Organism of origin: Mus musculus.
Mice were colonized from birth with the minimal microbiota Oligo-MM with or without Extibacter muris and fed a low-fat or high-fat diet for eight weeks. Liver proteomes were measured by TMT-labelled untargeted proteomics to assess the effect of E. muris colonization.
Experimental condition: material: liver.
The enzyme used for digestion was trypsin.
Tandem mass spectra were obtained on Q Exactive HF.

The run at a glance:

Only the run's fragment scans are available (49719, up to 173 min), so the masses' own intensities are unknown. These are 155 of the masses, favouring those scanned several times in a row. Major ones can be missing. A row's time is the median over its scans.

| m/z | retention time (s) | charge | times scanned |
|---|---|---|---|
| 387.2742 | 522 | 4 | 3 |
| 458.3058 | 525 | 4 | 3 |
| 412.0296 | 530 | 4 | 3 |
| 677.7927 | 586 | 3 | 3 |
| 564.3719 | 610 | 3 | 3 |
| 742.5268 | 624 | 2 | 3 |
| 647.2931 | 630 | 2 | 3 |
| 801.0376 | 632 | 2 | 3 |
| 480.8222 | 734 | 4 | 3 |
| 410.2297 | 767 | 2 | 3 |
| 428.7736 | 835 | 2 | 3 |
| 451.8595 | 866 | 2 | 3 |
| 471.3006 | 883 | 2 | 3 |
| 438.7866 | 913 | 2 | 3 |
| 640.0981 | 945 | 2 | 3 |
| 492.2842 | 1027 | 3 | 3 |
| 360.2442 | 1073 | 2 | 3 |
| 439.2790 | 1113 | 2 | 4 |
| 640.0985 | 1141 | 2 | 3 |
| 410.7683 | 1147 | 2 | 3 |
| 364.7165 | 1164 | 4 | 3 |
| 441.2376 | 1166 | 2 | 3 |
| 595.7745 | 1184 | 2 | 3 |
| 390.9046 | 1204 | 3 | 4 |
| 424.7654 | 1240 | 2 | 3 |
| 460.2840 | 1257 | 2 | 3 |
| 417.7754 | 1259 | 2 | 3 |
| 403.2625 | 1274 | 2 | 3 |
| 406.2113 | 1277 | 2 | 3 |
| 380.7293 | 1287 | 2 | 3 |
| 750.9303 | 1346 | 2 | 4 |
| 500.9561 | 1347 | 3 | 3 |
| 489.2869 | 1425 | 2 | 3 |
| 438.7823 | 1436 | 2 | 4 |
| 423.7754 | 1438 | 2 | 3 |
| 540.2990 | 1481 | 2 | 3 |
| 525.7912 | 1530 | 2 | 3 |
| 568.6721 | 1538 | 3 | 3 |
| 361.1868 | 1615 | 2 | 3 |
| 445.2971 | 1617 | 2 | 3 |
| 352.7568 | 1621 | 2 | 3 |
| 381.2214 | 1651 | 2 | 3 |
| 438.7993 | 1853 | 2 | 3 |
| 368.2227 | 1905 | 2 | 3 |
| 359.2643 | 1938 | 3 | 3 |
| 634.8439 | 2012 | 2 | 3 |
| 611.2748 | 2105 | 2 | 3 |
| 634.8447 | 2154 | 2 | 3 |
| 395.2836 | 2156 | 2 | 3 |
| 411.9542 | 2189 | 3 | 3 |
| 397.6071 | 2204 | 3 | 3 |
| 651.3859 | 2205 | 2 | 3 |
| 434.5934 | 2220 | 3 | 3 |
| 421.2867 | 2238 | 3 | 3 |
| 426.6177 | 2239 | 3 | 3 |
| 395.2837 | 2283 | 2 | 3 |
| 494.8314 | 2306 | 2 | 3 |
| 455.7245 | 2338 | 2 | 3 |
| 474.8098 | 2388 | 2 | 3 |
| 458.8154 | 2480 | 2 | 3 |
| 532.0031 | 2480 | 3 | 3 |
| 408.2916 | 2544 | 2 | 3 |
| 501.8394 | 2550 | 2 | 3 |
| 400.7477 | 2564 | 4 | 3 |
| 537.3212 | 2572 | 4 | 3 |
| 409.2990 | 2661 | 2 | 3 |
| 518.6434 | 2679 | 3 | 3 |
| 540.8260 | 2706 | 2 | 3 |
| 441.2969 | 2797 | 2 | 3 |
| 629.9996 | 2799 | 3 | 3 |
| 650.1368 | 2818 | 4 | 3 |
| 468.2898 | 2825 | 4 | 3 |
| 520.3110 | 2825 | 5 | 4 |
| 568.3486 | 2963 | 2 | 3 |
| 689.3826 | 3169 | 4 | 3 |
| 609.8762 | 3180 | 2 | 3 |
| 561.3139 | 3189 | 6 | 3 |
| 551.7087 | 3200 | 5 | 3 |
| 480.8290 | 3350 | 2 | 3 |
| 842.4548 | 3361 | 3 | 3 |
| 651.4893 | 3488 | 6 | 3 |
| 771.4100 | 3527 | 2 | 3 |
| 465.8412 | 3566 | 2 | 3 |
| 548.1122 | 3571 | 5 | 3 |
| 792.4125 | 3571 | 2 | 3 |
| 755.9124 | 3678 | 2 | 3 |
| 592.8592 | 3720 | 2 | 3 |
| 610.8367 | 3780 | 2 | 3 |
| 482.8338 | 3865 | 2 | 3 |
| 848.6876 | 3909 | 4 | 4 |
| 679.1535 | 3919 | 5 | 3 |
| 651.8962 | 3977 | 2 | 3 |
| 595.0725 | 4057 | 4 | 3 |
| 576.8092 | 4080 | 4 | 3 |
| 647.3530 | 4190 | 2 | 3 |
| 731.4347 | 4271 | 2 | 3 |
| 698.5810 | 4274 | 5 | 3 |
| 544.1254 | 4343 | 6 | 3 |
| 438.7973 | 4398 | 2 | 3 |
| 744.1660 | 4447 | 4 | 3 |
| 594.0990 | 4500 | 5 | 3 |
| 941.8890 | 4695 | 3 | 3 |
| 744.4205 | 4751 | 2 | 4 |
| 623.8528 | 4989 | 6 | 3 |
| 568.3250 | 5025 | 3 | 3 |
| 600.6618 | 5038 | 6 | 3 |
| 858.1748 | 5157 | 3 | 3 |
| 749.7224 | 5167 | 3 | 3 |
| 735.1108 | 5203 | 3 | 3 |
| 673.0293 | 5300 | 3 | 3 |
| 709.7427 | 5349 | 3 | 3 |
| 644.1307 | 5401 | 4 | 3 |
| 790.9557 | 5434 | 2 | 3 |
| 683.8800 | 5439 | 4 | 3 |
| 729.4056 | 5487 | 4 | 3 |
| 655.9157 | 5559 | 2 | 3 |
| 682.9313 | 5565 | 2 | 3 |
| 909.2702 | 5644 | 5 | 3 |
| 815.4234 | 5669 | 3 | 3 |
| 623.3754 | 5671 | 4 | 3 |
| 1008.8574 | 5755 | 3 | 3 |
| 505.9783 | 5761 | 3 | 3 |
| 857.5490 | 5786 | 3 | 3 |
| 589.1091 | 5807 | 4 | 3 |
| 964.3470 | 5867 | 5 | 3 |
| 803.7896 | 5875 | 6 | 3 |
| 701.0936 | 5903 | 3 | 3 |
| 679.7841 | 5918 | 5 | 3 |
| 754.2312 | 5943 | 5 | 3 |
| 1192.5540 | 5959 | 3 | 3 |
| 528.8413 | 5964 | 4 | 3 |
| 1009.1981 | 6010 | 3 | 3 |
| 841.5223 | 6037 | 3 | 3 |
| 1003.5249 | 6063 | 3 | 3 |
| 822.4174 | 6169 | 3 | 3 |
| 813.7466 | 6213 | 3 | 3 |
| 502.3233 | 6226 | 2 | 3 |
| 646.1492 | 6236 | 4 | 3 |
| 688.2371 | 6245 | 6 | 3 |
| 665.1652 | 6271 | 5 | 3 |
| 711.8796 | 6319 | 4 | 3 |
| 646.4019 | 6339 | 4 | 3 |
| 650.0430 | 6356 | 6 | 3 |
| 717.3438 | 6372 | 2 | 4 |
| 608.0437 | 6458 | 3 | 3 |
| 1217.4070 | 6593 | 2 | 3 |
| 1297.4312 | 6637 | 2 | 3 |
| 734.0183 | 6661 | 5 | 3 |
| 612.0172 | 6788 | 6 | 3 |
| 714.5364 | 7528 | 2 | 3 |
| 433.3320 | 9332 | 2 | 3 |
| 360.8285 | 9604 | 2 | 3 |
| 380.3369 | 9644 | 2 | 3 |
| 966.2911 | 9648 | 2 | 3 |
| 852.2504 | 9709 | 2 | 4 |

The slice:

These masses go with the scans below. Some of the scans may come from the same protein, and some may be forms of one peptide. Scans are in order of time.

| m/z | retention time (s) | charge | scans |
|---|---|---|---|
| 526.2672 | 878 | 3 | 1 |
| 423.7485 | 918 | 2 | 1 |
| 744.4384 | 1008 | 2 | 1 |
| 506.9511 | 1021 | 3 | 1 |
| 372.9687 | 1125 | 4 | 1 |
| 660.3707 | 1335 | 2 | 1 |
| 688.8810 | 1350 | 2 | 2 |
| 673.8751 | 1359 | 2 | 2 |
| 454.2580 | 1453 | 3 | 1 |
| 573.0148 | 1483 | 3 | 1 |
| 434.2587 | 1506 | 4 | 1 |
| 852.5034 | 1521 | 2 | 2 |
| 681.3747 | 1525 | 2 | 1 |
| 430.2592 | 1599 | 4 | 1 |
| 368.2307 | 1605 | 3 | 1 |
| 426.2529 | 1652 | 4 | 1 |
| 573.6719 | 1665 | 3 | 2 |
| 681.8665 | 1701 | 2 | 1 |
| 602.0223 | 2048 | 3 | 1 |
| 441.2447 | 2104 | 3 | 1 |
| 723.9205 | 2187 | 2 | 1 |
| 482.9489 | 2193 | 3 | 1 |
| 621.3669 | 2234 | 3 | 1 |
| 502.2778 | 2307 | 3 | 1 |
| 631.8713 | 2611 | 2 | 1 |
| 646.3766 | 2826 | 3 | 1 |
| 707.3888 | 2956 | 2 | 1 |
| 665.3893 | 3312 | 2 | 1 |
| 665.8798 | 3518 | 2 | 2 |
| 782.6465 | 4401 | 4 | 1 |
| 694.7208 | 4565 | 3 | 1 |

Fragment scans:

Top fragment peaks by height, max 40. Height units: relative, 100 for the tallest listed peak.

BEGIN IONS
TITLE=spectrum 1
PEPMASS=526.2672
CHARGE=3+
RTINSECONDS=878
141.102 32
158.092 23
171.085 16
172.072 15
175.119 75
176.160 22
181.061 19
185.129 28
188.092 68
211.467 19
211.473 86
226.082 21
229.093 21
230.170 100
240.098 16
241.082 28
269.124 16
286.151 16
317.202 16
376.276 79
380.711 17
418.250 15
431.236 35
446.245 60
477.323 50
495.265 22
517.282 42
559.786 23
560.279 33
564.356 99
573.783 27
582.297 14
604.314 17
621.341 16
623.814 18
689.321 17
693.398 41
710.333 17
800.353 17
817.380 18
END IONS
Assignments:
y1: 175.12
y3: 431.24
y4: 560.28
y5: 689.32
y6: 817.38
b1: 317.20
b2: 446.25
b3: 517.28
b4: 604.31
b5²⁺: 380.71
b8²⁺: 573.78
y1-NH3: 158.09
y2-NH3: 286.15
y6-NH3: 800.35
a2: 418.25
whole tag: 230.17
Proposed peptide: (+229.16)-SEASRQEEQQR
Probability correct: 0.99
Runners-up: -

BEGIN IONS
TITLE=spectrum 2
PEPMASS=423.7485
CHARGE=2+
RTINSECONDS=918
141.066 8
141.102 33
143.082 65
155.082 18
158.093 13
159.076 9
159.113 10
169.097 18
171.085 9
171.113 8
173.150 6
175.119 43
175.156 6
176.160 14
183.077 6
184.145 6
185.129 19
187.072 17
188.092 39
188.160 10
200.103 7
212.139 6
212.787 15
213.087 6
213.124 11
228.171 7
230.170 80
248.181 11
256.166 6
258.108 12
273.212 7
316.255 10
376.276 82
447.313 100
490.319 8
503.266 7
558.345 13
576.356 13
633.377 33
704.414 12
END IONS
Assignments:
y1: 376.28
y2: 447.31
y3: 576.36
y4: 633.38
y5: 704.41
b2: 143.08
y3-H2O: 558.35
int(AAG): 200.10
int(AGE): 258.11
whole tag: 230.17
Proposed peptide: AAAGEAK(+229.16)
Probability correct: 0.99
Runners-up: -

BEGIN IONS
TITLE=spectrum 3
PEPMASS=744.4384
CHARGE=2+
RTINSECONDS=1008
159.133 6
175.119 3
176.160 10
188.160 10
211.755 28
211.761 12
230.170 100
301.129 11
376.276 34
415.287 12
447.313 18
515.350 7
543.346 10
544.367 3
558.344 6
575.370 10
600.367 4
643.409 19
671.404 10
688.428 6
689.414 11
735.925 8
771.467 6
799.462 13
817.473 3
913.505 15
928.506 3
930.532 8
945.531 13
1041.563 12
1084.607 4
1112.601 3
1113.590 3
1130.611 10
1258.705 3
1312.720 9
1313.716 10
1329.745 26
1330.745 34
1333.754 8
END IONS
Assignments:
y1: 376.28
y2: 447.31
y3: 575.37
y4: 689.41
y5: 817.47
y7: 945.53
y9: 1130.61
b2: 415.29
b3: 543.35
b4: 600.37
b5: 671.40
b6: 799.46
b7: 913.51
b8: 1041.56
b9: 1112.60
y3-NH3: 558.34
y7-NH3: 928.51
y9-NH3: 1113.59
a3: 515.35
a5: 643.41
a6: 771.47
a9: 1084.61
precursor-NH3²⁺: 735.93
whole tag: 230.17
Proposed peptide: K(+229.16)GQGAQNQAK(+229.16)
Probability correct: 0.80
Runners-up: (+229.16)-KGQGAQNQAK(+229.16), probability 0.20
The site of the modification is ambiguous.

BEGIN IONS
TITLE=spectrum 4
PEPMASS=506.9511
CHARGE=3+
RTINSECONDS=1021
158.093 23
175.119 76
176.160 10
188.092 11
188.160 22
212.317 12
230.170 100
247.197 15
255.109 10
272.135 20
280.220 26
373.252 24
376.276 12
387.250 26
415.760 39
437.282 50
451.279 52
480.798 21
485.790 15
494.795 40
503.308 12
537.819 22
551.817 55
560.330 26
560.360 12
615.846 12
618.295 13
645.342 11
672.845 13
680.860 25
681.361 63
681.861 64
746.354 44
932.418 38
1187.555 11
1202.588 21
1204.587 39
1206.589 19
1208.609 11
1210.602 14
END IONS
Assignments:
y1: 175.12
y5: 618.30
y7: 746.35
y9: 932.42
b3²⁺: 387.25
b4²⁺: 415.76
b5²⁺: 451.28
b6²⁺: 494.80
b7²⁺: 551.82
b8²⁺: 615.85
y1-NH3: 158.09
y2-NH3: 272.14
b6-H2O²⁺: 485.79
whole tag: 230.17
Proposed peptide: (+229.16)-K(+229.16)GEGASNQNR
Probability correct: 0.99
Runners-up: -

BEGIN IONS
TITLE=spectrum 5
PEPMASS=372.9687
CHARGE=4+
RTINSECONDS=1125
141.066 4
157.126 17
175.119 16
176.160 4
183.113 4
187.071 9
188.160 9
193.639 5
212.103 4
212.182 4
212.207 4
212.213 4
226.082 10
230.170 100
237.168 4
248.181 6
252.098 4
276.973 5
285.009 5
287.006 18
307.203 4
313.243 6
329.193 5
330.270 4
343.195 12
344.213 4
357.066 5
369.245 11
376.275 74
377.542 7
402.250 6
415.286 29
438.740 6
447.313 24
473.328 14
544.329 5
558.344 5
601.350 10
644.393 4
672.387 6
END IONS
Assignments:
y1: 376.28
y2: 447.31
b2: 415.29
b3: 544.33
b4: 601.35
b5: 672.39
y3-NH3: 558.34
a1: 330.27
a5: 644.39
whole tag: 230.17
Proposed peptide: K(+229.16)GEGAQNQAK(+229.16)
Probability correct: 0.90
Runners-up: (+229.16)-KGEGAQNQAK(+229.16), probability 0.05
The site of the modification is ambiguous.

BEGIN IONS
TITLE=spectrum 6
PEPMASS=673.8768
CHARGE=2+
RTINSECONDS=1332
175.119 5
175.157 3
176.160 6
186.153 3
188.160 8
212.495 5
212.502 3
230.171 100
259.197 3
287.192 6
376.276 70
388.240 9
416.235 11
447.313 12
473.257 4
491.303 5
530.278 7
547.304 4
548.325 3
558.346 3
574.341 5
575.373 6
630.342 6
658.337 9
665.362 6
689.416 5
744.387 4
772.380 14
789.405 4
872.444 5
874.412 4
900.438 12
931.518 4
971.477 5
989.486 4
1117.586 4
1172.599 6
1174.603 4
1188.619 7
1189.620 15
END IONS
Assignments:
y1: 376.28
y2: 447.31
y3: 575.37
y4: 689.42
y7: 931.52
b1: 287.19
b2: 416.24
b3: 473.26
b4: 530.28
b5: 658.34
b6: 772.38
b7: 900.44
b8: 971.48
y3-NH3: 558.35
a1: 259.20
a2: 388.24
a5: 630.34
a6: 744.39
a7: 872.44
precursor-NH3²⁺: 665.36
whole tag: 230.17
Proposed peptide: (+229.16)-GEGGQNQAK(+229.16)
Probability correct: 0.99
Runners-up: -

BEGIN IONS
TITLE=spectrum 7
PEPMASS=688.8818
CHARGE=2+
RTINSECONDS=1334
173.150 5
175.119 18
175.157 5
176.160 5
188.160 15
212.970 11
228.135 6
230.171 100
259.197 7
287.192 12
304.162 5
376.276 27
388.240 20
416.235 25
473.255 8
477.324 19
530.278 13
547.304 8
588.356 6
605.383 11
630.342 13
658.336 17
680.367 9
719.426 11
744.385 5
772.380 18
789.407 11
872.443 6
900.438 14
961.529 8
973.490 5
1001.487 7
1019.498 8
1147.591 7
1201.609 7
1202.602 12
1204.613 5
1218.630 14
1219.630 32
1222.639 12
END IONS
Assignments:
y1: 376.28
y2: 477.32
y3: 605.38
y4: 719.43
y7: 961.53
b1: 287.19
b2: 416.24
b3: 473.26
b4: 530.28
b5: 658.34
b6: 772.38
b7: 900.44
b8: 1001.49
y3-NH3: 588.36
a1: 259.20
a2: 388.24
a5: 630.34
a6: 744.39
a7: 872.44
a8: 973.49
precursor-NH3²⁺: 680.37
whole tag: 230.17
Proposed peptide: (+229.16)-GEGGQNQTK(+229.16)
Probability correct: 0.99
Runners-up: -

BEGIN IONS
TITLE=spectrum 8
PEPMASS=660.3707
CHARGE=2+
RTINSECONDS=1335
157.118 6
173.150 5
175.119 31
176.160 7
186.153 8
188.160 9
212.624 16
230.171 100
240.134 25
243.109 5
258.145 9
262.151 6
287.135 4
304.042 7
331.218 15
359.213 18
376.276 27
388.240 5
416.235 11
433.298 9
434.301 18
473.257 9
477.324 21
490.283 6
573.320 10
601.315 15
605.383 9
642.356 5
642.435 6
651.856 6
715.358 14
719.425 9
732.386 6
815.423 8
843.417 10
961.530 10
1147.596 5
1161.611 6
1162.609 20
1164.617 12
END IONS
Compared with scan 7, this peptide measures about 57.02 Da lighter. The peaks in common include that scan's y1, y2, y3, y4 and y7. Moved by the same mass: that scan's b2 to 359.21 (b1 here), b3 to 416.24 (b2 here), b4 to 473.26 (b3 here), b5 to 601.32 (b4 here), b6 to 715.36 (b5 here).
Assignments:
y1: 376.28
y2: 477.32
y3: 605.38
y4: 719.43
y7: 961.53
b1: 359.21
b2: 416.24
b3: 473.26
b4: 601.32
b5: 715.36
b6: 843.42
a1: 331.22
a2: 388.24
a4: 573.32
a6: 815.42
precursor-NH3²⁺: 651.86
int(GGQ): 243.11
whole tag: 230.17
Proposed peptide: (+229.16)-EGGQNQTK(+229.16)
Probability correct: 0.99
Runners-up: -

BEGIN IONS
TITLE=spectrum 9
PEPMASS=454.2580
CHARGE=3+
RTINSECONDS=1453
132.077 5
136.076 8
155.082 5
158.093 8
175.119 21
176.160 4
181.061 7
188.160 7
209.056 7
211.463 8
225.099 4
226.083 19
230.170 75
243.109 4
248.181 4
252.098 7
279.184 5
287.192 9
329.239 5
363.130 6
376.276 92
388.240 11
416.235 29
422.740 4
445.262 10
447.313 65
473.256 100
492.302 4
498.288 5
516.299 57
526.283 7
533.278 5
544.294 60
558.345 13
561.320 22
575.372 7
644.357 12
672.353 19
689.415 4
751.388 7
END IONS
Relative to scan 5, this peptide measures about 128.09 Da lighter. Shared peaks include scan 5's y1 and y2. Shifted by that mass: that scan's b2 to 287.19 (b1 here), b3 to 416.24 (b2 here), b4 to 473.26 (b3 here), b5 to 544.29 (b4 here).
Assignments:
y1: 376.28
y2: 447.31
y3: 575.37
y4: 689.42
b1: 287.19
b2: 416.24
b3: 473.26
b4: 544.29
b5: 672.35
y3-NH3: 558.35
b4-H2O: 526.28
a2: 388.24
a3: 445.26
a4: 516.30
a5: 644.36
int(QN): 243.11
whole tag: 230.17
Proposed peptide: (+229.16)-GEGAQNQAK(+229.16)
Probability correct: 0.99
Runners-up: -

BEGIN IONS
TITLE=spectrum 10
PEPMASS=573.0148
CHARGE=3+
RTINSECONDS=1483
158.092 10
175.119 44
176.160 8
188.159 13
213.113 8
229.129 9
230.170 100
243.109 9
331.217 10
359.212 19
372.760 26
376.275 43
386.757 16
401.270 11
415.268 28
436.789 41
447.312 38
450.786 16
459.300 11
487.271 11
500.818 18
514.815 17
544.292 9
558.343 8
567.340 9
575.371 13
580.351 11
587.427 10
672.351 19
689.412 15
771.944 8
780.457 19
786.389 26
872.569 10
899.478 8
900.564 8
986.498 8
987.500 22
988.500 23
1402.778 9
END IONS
Assignments:
y1: 376.28
y2: 447.31
y3: 575.37
y4: 689.41
b1: 587.43
b3²⁺: 386.76
b4²⁺: 415.27
b5: 900.56
b5²⁺: 450.79
b6²⁺: 514.82
y3-NH3: 558.34
a5: 872.57
precursor-NH3³⁺: 567.34
int(GQG): 243.11
whole tag: 230.17
Proposed peptide: (+229.16)-K(+229.16)GQGAQNQAK(+229.16)
Probability correct: 0.99
Runners-up: -
Looks chimeric with: (+229.16)-EQGQNLAR (2+, m/z 572.82): y1 175.12, b2 487.27, b3 544.29, b4 672.35, b5 786.39, b6 899.48

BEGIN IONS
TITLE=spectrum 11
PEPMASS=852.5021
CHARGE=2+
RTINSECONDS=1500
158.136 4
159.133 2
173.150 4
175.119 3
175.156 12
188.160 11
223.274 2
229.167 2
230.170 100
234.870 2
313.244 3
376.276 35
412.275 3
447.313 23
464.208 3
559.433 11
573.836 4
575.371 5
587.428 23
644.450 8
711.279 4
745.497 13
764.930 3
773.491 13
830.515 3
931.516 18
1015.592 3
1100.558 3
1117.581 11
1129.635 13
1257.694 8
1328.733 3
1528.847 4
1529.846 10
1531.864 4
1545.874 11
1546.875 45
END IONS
Compared with scan 6, the neutral mass is about 357.25 Da heavier. Recurring here: that scan's y1, y2, y3 and y7. Shifted by that mass: that scan's b1 to 644.45 (b2 here), b2 to 773.49 (b3 here), b3 to 830.52 (b4 here), b5 to 1015.59 (b6 here), b6 to 1129.64 (b7 here).
Assignments:
y1: 376.28
y2: 447.31
y3: 575.37
y7: 931.52
y9: 1117.58
b1: 587.43
b2: 644.45
b3: 773.49
b4: 830.52
b6: 1015.59
b7: 1129.64
b8: 1257.69
b9: 1328.73
y9-NH3: 1100.56
a1: 559.43
a3: 745.50
whole tag: 230.17
Proposed peptide: (+229.16)-K(+229.16)GEGGQNQAK(+229.16)
Probability correct: 0.99
Runners-up: -

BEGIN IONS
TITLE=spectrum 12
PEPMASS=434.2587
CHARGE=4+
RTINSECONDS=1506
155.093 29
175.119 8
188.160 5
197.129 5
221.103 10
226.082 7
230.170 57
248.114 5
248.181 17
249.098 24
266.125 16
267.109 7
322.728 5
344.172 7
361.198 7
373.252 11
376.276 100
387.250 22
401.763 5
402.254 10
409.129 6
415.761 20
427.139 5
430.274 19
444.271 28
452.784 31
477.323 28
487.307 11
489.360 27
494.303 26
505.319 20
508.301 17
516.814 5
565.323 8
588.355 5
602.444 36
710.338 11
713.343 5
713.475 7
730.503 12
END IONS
Assignments:
y1: 376.28
y2: 477.32
b2²⁺: 322.73
b3²⁺: 387.25
b4²⁺: 415.76
b5²⁺: 444.27
b6²⁺: 508.30
b7²⁺: 565.32
y3-NH3: 588.36
whole tag: 230.17
Proposed peptide: (+229.16)-K(+229.16)GEGGQNQTK(+229.16)
Probability correct: 0.99
Runners-up: -

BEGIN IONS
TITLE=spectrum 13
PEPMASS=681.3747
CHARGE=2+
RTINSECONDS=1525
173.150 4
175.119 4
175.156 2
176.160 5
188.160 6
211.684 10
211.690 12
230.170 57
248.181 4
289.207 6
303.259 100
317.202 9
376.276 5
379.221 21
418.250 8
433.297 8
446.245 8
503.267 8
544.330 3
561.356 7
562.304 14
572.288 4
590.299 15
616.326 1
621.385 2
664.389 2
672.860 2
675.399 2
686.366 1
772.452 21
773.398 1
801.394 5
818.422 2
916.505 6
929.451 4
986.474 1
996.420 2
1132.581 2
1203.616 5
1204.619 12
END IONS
Assignments:
y1: 376.28
y2: 433.30
y3: 561.36
y4: 675.40
y5: 772.45
y7: 916.51
b1: 317.20
b2: 446.25
b3: 503.27
b4: 590.30
b6: 801.39
b7: 929.45
b8: 986.47
y3-NH3: 544.33
b4-H2O: 572.29
a1: 289.21
a2: 418.25
a4: 562.30
a6: 773.40
precursor-NH3²⁺: 672.86
whole tag: 230.17
Proposed peptide: (+229.16)-SEGSPNQGK(+229.16)
Probability correct: 0.99
Runners-up: -

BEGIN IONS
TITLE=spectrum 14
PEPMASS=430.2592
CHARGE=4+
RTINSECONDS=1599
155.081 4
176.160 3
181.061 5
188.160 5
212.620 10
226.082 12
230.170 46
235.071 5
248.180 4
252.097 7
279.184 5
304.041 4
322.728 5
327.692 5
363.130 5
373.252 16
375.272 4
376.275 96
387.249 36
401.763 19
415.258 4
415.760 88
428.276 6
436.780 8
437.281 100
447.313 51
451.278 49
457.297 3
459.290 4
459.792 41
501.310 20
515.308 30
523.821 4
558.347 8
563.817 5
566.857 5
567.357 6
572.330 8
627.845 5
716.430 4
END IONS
Assignments:
y1: 376.28
y2: 447.31
b2²⁺: 322.73
b3²⁺: 387.25
b4²⁺: 415.76
b5²⁺: 451.28
b6²⁺: 515.31
b7²⁺: 572.33
y3-NH3: 558.35
b7-NH3²⁺: 563.82
b8-NH3²⁺: 627.85
whole tag: 230.17
Proposed peptide: (+229.16)-K(+229.16)GEGAQNQAK(+229.16)
Probability correct: 0.99
Runners-up: -

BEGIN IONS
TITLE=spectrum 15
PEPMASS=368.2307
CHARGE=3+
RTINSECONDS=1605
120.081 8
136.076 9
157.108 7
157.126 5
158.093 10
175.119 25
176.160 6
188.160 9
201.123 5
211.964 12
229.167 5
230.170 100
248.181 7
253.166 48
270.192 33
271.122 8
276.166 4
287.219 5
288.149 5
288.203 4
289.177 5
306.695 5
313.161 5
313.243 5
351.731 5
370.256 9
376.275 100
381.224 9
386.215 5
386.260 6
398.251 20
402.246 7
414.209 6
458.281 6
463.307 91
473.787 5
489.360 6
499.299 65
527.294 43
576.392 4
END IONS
Assignments:
y1: 376.28
y2: 463.31
y3: 576.39
b2: 270.19
b3: 398.25
b4: 527.29
b2-NH3: 253.17
b3-NH3: 381.22
a3: 370.26
a4: 499.30
int(LS): 201.12
int(RQE): 414.21
whole tag: 230.17
Proposed peptide: LRQELSK(+229.16)
Probability correct: 0.95
Runners-up: IRQELSK(+229.16), probability 0.05
Leucine and isoleucine cannot be told apart here.

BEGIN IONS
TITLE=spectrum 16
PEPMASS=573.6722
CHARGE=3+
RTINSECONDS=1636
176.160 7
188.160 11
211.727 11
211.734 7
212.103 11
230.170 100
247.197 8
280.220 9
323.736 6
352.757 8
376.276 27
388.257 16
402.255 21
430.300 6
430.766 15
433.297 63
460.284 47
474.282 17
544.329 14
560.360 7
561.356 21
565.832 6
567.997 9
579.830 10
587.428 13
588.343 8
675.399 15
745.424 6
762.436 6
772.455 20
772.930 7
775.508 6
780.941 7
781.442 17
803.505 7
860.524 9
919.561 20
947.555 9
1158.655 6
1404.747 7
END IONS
Against scan 13, the neutral mass is about 357.26 Da heavier. The peaks in common include that scan's y1, y2, y3, y4 and y5. Moved by the same mass: that scan's b2 to 803.51 (b3 here), b3 to 860.52 (b4 here), b4 to 947.56 (b5 here), b6 to 1158.66 (b7 here).
Assignments:
y1: 376.28
y2: 433.30
y3: 561.36
y4: 675.40
y5: 772.46
b1: 587.43
b3: 803.51
b3²⁺: 402.26
b4: 860.52
b4²⁺: 430.77
b5: 947.56
b5²⁺: 474.28
b7: 1158.66
b7²⁺: 579.83
y3-NH3: 544.33
a3: 775.51
a5: 919.56
precursor-NH3³⁺: 568.00
int(PN): 212.10
whole tag: 230.17
Proposed peptide: (+229.16)-K(+229.16)SEGSPNQGK(+229.16)
Probability correct: 0.99
Runners-up: -

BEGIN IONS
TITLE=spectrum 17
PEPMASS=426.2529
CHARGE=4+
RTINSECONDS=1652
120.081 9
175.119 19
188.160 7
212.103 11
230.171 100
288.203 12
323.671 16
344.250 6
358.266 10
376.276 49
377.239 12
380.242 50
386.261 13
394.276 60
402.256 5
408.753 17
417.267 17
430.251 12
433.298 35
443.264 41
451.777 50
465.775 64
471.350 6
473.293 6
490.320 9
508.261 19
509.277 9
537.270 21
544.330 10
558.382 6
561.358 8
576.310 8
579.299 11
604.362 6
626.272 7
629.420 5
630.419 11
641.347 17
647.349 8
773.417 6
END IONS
Assignments:
y1: 376.28
y2: 433.30
y3: 561.36
b3²⁺: 380.24
b4²⁺: 408.75
b5²⁺: 465.78
y1-H2O: 358.27
y3-NH3: 544.33
whole tag: 230.17
Proposed peptide: (+229.16)-K(+229.16)GDGNPNQGK(+229.16)
Probability correct: 0.99
Runners-up: -

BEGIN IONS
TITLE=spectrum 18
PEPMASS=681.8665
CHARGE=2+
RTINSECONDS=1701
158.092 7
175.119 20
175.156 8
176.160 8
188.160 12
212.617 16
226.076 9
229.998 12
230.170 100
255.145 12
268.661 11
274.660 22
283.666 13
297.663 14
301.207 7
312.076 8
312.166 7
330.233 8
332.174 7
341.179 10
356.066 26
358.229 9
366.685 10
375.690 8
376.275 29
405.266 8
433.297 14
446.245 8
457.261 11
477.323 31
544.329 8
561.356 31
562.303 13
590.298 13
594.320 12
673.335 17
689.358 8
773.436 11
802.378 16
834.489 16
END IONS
Relative to scan 13, the neutral mass is about 0.98 Da heavier. Recurring here: that scan's b2, b4, y1, y2 and y3. Shifted by that mass: that scan's b6 to 802.38, y5 to 773.44.
Assignments:
y1: 376.28
y2: 433.30
y3: 561.36
y5: 773.44
b2: 446.25
b4: 590.30
b6: 802.38
y3-NH3: 544.33
a4: 562.30
whole tag: 230.17
Proposed peptide: (+229.16)-SEGSPN(+0.98)QGK(+229.16)
Probability correct: 0.99
Runners-up: -

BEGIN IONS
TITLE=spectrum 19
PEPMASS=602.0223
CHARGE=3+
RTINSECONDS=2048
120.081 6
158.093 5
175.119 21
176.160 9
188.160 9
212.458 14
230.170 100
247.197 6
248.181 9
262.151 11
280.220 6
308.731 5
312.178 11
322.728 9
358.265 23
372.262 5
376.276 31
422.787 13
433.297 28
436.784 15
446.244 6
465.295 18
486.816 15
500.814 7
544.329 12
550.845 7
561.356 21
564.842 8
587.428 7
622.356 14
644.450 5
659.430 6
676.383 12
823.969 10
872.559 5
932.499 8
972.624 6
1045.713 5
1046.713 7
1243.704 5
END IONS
Assignments:
y1: 376.28
y2: 433.30
y3: 561.36
y4: 676.38
y7: 932.50
b1: 587.43
b2: 644.45
b2²⁺: 322.73
b3²⁺: 372.26
b4: 872.56
b4²⁺: 436.78
b5²⁺: 465.30
b6²⁺: 500.81
b7²⁺: 564.84
b8: 1243.70
b8²⁺: 622.36
y1-H2O: 358.27
y3-NH3: 544.33
whole tag: 230.17
Proposed peptide: (+229.16)-K(+229.16)GVEGAQN(+0.98)QGK(+229.16)
Probability correct: 0.99
Runners-up: -

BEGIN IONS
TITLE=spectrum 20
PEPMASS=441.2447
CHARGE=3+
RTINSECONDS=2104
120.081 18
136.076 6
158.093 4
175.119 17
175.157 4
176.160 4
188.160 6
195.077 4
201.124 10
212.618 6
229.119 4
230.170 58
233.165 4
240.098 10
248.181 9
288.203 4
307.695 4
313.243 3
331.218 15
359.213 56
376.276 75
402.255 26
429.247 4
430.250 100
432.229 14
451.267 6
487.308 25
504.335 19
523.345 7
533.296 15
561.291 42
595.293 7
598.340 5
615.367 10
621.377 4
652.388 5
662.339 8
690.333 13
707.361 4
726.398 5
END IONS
Assignments:
y1: 376.28
y2: 504.34
b1: 359.21
b2: 430.25
b3: 561.29
b4: 690.33
y2-NH3: 487.31
y3-NH3: 615.37
a1: 331.22
a2: 402.26
a3: 533.30
a4: 662.34
whole tag: 230.17
Proposed peptide: (+229.16)-EAMEQQK(+229.16)
Probability correct: 0.99
Runners-up: -

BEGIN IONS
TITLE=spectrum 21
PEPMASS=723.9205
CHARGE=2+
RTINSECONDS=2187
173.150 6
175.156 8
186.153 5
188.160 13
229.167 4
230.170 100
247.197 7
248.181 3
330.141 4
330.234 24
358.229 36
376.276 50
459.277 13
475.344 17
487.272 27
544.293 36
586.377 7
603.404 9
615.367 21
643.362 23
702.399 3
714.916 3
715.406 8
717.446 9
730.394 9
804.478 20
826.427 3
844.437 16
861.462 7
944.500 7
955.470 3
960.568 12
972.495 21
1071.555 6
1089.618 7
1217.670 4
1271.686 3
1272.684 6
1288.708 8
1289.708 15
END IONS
Assignments:
y1: 376.28
y2: 475.34
y3: 603.40
y4: 717.45
y5: 804.48
y7: 960.57
y8: 1089.62
b1: 358.23
b2: 487.27
b3: 544.29
b4: 643.36
b5: 730.39
b6: 844.44
b7: 972.50
b8: 1071.56
y3-NH3: 586.38
b6-H2O: 826.43
b7-NH3: 955.47
a1: 330.23
a2: 459.28
a4: 615.37
a5: 702.40
a7: 944.50
precursor-H2O²⁺: 714.92
precursor-NH3²⁺: 715.41
int(SNQ): 330.14
whole tag: 230.17
Proposed peptide: (+229.16)-QEGVSNQVK(+229.16)
Probability correct: 0.99
Runners-up: -

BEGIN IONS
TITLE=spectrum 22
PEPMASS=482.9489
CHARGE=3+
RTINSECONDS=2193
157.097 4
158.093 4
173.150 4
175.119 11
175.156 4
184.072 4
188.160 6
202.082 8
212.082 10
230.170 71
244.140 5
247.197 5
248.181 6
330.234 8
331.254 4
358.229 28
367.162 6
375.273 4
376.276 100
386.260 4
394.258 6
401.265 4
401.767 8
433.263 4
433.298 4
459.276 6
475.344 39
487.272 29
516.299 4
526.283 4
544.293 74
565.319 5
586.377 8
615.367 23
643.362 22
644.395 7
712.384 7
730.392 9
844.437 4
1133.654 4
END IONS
The same neutral mass as scan 21, at another charge and at about the same time. Recurring here: scan 21's b1, b2, b3, b4, b5, b6, y1 and y2.
Assignments:
y1: 376.28
y2: 475.34
b1: 358.23
b2: 487.27
b3: 544.29
b4: 643.36
b5: 730.39
b6: 844.44
y3-NH3: 586.38
b3-H2O: 526.28
b5-H2O: 712.38
a1: 330.23
a2: 459.28
a3: 516.30
a4: 615.37
int(GV): 157.10
int(SN-H2O): 184.07
int(SN): 202.08
whole tag: 230.17
Proposed peptide: (+229.16)-QEGVSNQVK(+229.16)
Probability correct: 0.99
Runners-up: -

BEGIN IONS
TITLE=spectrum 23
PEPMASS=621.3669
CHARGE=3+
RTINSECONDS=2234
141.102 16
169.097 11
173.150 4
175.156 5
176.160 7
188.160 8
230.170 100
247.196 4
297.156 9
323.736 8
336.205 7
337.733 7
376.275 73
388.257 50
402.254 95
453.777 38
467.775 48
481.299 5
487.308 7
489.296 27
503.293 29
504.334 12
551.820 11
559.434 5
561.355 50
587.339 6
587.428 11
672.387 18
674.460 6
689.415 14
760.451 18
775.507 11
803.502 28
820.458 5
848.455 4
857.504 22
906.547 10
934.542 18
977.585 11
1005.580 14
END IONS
Assignments:
y1: 376.28
y2: 504.33
y3: 561.36
y4: 689.42
y5: 760.45
y6: 857.50
b1: 587.43
b2: 674.46
b2²⁺: 337.73
b3: 803.50
b3²⁺: 402.25
b4: 934.54
b4²⁺: 467.78
b5: 1005.58
b5²⁺: 503.29
b6²⁺: 551.82
b7²⁺: 587.34
y2-NH3: 487.31
y4-NH3: 672.39
a1: 559.43
a3: 775.51
a4: 906.55
a5: 977.59
int(AP-CO): 141.10
int(AP): 169.10
int(PAQ): 297.16
whole tag: 230.17
Proposed peptide: (+229.16)-K(+229.16)SEMAPAQGQK(+229.16)
Probability correct: 0.99
Runners-up: -

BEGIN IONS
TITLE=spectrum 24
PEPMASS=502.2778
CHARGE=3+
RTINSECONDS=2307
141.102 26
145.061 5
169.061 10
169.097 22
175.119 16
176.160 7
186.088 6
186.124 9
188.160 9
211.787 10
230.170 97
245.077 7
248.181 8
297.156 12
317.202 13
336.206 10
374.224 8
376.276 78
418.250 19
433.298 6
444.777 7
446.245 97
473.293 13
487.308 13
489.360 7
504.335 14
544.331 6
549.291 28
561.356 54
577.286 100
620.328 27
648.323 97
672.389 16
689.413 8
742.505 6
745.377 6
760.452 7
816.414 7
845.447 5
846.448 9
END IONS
Against scan 23, this peptide measures about 357.27 Da lighter. Recurring here: that scan's y1, y2, y3, y4 and y5. Shifted by that mass: that scan's b3 to 446.25 (b2 here), b4 to 577.29 (b3 here), b5 to 648.32 (b4 here).
Assignments:
y1: 376.28
y2: 504.34
y3: 561.36
y4: 689.41
y5: 760.45
b1: 317.20
b2: 446.25
b3: 577.29
b4: 648.32
b5: 745.38
b6: 816.41
y2-NH3: 487.31
y3-NH3: 544.33
y4-NH3: 672.39
a2: 418.25
a3: 549.29
a4: 620.33
int(AP-CO): 141.10
int(AP): 169.10
int(QG): 186.09
int(PAQ): 297.16
whole tag: 230.17
Proposed peptide: (+229.16)-SEMAPAQGQK(+229.16)
Probability correct: 0.99
Runners-up: -

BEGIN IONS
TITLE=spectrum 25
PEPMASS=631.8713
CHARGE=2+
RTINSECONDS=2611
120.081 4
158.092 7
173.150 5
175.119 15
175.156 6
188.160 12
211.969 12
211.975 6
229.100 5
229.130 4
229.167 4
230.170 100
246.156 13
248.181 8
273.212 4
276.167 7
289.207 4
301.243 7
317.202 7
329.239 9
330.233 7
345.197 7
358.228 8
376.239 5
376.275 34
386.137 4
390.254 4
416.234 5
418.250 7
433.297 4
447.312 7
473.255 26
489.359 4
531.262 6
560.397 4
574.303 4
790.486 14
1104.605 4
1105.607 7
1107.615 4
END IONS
Assignments:
y1: 376.28
y2: 447.31
y3: 560.40
y5: 790.49
b1: 358.23
b2: 473.26
b3: 574.30
a1: 330.23
whole tag: 230.17
Proposed peptide: (+229.16)-QN(+0.98)TELAK(+229.16)
Probability correct: 0.99
Runners-up: -

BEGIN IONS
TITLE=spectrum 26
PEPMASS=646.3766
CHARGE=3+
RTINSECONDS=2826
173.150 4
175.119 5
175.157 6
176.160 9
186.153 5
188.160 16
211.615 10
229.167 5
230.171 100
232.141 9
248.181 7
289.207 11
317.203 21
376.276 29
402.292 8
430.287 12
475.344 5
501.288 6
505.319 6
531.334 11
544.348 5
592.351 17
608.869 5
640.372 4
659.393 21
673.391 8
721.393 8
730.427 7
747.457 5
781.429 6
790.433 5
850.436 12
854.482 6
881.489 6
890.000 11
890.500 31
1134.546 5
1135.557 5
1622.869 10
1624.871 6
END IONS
Assignments:
y1: 376.28
y2: 505.32
y3: 592.35
y4: 721.39
y5: 850.44
b1: 317.20
b2: 430.29
b3: 531.33
b4: 659.39
b5: 730.43
b6²⁺: 544.35
b7²⁺: 608.87
b8²⁺: 673.39
b10²⁺: 781.43
a1: 289.21
a2: 402.29
precursor-H2O³⁺: 640.37
whole tag: 230.17
Proposed peptide: (+229.16)-SLTQAK(+229.16)EESEK(+229.16)
Probability correct: 0.99
Runners-up: -

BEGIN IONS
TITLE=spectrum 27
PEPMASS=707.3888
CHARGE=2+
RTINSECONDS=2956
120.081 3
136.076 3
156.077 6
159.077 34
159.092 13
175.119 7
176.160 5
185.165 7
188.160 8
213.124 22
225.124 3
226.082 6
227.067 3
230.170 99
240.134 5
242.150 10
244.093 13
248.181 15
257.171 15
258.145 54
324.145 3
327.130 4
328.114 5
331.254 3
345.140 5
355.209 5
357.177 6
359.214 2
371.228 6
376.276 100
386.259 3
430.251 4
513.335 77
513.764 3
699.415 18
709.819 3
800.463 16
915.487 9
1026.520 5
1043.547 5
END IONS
Assignments:
y1: 376.28
y2: 513.34
y3: 699.42
y4: 800.46
y5: 915.49
y6: 1043.55
b2: 159.08
b3: 258.15
b4: 371.23
y6-NH3: 1026.52
y6-NH3²⁺: 513.76
b3-H2O: 240.13
int(IQ): 242.15
int(QD): 244.09
int(WH): 324.15
int(QDT-H2O): 327.13
int(QDT): 345.14
int(IQD): 357.18
immonium W: 159.09
whole tag: 230.17
Proposed peptide: TGVIQDTWHK(+229.16)
Probability correct: 0.99
Runners-up: -

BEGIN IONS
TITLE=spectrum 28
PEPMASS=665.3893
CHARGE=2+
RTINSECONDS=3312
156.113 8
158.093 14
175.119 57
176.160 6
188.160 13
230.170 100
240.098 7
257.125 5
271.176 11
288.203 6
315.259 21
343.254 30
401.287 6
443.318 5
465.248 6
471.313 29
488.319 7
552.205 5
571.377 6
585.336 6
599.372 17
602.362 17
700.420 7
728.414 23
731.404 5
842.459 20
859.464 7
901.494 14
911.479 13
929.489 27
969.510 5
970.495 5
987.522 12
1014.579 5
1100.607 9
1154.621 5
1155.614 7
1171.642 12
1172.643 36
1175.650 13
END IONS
Assignments:
y1: 175.12
y2: 288.20
y3: 401.29
y4: 488.32
y5: 602.36
y6: 731.40
y7: 859.46
y8: 987.52
b1: 343.25
b2: 471.31
b3: 599.37
b4: 728.41
b5: 842.46
b6: 929.49
y1-NH3: 158.09
y2-NH3: 271.18
y5-NH3: 585.34
y8-H2O: 969.51
y8-NH3: 970.50
b6-H2O: 911.48
a1: 315.26
a2: 443.32
a3: 571.38
a4: 700.42
a6: 901.49
int(QQ): 257.13
whole tag: 230.17
Proposed peptide: (+229.16)-LQQENSILR
Probability correct: 0.99
Runners-up: -

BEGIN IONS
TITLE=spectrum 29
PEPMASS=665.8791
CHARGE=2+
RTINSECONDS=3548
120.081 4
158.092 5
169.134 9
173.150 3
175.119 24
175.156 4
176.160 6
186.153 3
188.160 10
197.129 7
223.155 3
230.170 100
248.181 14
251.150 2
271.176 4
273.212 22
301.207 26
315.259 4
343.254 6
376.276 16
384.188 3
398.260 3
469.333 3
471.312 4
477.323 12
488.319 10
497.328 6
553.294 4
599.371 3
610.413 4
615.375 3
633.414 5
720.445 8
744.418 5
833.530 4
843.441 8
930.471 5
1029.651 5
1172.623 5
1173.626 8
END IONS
Compared with scan 28, this peptide measures about 0.98 Da heavier. Recurring here: that scan's b1, b2, b3, y1 and y4. Shifted by that mass: that scan's b5 to 843.44, b6 to 930.47.
Assignments:
y1: 175.12
y4: 488.32
b1: 343.25
b2: 471.31
b3: 599.37
b5: 843.44
b6: 930.47
y1-NH3: 158.09
y2-NH3: 271.18
a1: 315.26
whole tag: 230.17
Proposed peptide: (+229.16)-LQQEN(+0.98)SILR
Probability correct: 0.95
Runners-up: -

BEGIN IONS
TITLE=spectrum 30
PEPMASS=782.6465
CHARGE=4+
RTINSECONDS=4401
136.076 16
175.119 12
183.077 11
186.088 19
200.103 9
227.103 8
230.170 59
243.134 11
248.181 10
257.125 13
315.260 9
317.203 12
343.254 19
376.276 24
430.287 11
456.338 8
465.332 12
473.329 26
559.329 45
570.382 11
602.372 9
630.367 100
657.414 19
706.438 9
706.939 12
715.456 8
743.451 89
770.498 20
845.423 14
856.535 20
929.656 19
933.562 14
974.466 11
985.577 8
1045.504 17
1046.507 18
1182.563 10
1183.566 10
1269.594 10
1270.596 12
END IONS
Assignments:
y1: 175.12
y7: 845.42
y8: 974.47
y9: 1045.50
b1: 317.20
b2: 430.29
b3: 559.33
b4: 630.37
b5: 743.45
b6: 856.54
b7: 985.58
a4: 602.37
a5: 715.46
int(GQ): 186.09
int(QA): 200.10
int(IE): 243.13
int(QQ): 257.13
whole tag: 230.17
y9 M+1: 1046.51
Proposed peptide: (+229.16)-SIEALLEAGQAQDIQASQAEANQQQTR
Probability correct: 0.90
Runners-up: -
Looks chimeric with: (+229.16)-LINSLYPEGQAPVK(+229.16)K(+229.16) (3+, m/z 782.14): y1 376.28, b2 456.34, b3 570.38, b4 657.41, b5 770.50, y4 929.66, b6 933.56

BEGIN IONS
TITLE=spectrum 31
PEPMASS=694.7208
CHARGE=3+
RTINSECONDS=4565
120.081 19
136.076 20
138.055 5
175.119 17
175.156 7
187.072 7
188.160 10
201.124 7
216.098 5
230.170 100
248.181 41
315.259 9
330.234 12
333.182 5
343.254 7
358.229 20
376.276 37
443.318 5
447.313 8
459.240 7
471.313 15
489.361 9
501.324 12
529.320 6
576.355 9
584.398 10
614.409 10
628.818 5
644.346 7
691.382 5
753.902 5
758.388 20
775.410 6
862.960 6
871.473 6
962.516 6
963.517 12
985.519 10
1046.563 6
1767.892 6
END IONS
Assignments:
y1: 376.28
y2: 447.31
y3: 576.36
y4: 691.38
y13²⁺: 862.96
b1: 358.23
b2: 471.31
b3: 584.40
b7-NH3: 1046.56
a1: 330.23
a2: 443.32
whole tag: 230.17
Proposed peptide: (+229.16)-QLLLESQSQLDEAK(+229.16) with a sodium ion in place of a proton (+21.982 Da) (unlocalised)
Probability correct: 0.90
Runners-up: -

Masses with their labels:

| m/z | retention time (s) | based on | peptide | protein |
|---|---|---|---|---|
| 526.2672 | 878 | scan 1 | (+229.16)-SEASRQEEQQR | Rrbp1 |
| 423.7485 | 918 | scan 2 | AAAGEAK(+229.16) | Rrbp1 |
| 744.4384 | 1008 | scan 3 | K(+229.16)GQGAQNQAK(+229.16) (site uncertain) | Rrbp1 |
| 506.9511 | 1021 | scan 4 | (+229.16)-K(+229.16)GEGASNQNR | Rrbp1 |
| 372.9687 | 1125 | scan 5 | K(+229.16)GEGAQNQAK(+229.16) (site uncertain) | Rrbp1 |
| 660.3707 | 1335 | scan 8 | (+229.16)-EGGQNQTK(+229.16) | Rrbp1 |
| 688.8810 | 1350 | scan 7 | (+229.16)-GEGGQNQTK(+229.16) | Rrbp1 |
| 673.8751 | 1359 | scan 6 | (+229.16)-GEGGQNQAK(+229.16) | Rrbp1 |
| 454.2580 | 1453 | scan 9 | (+229.16)-GEGAQNQAK(+229.16) | Rrbp1 |
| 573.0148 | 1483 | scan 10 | (+229.16)-K(+229.16)GQGAQNQAK(+229.16) | Rrbp1 |
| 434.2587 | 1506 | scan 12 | (+229.16)-K(+229.16)GEGGQNQTK(+229.16) | Rrbp1 |
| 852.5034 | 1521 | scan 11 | (+229.16)-K(+229.16)GEGGQNQAK(+229.16) | Rrbp1 |
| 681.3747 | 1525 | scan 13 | (+229.16)-SEGSPNQGK(+229.16) | Rrbp1 |
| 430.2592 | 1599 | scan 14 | (+229.16)-K(+229.16)GEGAQNQAK(+229.16) | Rrbp1 |
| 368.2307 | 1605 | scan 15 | LRQELSK(+229.16) | Rrbp1 (or a close relative) |
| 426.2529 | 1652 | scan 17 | (+229.16)-K(+229.16)GDGNPNQGK(+229.16) | Rrbp1 |
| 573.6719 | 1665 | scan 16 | (+229.16)-K(+229.16)SEGSPNQGK(+229.16) | Rrbp1 |
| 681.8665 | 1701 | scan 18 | (+229.16)-SEGSPN(+0.98)QGK(+229.16) | Rrbp1 |
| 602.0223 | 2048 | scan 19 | (+229.16)-K(+229.16)GVEGAQN(+0.98)QGK(+229.16) | Rrbp1 |
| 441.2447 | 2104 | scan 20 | (+229.16)-EAMEQQK(+229.16) | Rrbp1 |
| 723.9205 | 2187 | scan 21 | (+229.16)-QEGVSNQVK(+229.16) | Rrbp1 |
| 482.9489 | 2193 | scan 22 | (+229.16)-QEGVSNQVK(+229.16) | Rrbp1 |
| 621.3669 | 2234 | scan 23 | (+229.16)-K(+229.16)SEMAPAQGQK(+229.16) | Rrbp1 |
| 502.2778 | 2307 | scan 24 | (+229.16)-SEMAPAQGQK(+229.16) | Rrbp1 |
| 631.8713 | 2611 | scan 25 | (+229.16)-QN(+0.98)TELAK(+229.16) | Rrbp1 |
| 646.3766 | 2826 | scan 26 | (+229.16)-SLTQAK(+229.16)EESEK(+229.16) | Rrbp1 |
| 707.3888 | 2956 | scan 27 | TGVIQDTWHK(+229.16) | Rrbp1 |
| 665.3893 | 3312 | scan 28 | (+229.16)-LQQENSILR | Rrbp1 |
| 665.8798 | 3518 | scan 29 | (+229.16)-LQQEN(+0.98)SILR | Rrbp1 |
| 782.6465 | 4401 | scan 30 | (+229.16)-SIEALLEAGQAQDIQASQAEANQQQTR | a variant or close relative of Rrbp1 |
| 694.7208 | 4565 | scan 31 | (+229.16)-QLLLESQSQLDEAK(+229.16) with a sodium ion in place of a proton (+21.982 Da) (unlocalised) | Rrbp1 |

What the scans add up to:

- Scans 1, 2, 3, 4, 5, 6, 7, 8, 9, 10, 11, 12, 13, 14, 15, 16, 17, 18, 19, 20, 21, 22, 23, 24, 25, 26, 27, 28, 29, 30 and 31: 26 peptides of Ribosome-binding protein 1 (Rrbp1, Q99PL5) or of its close relatives.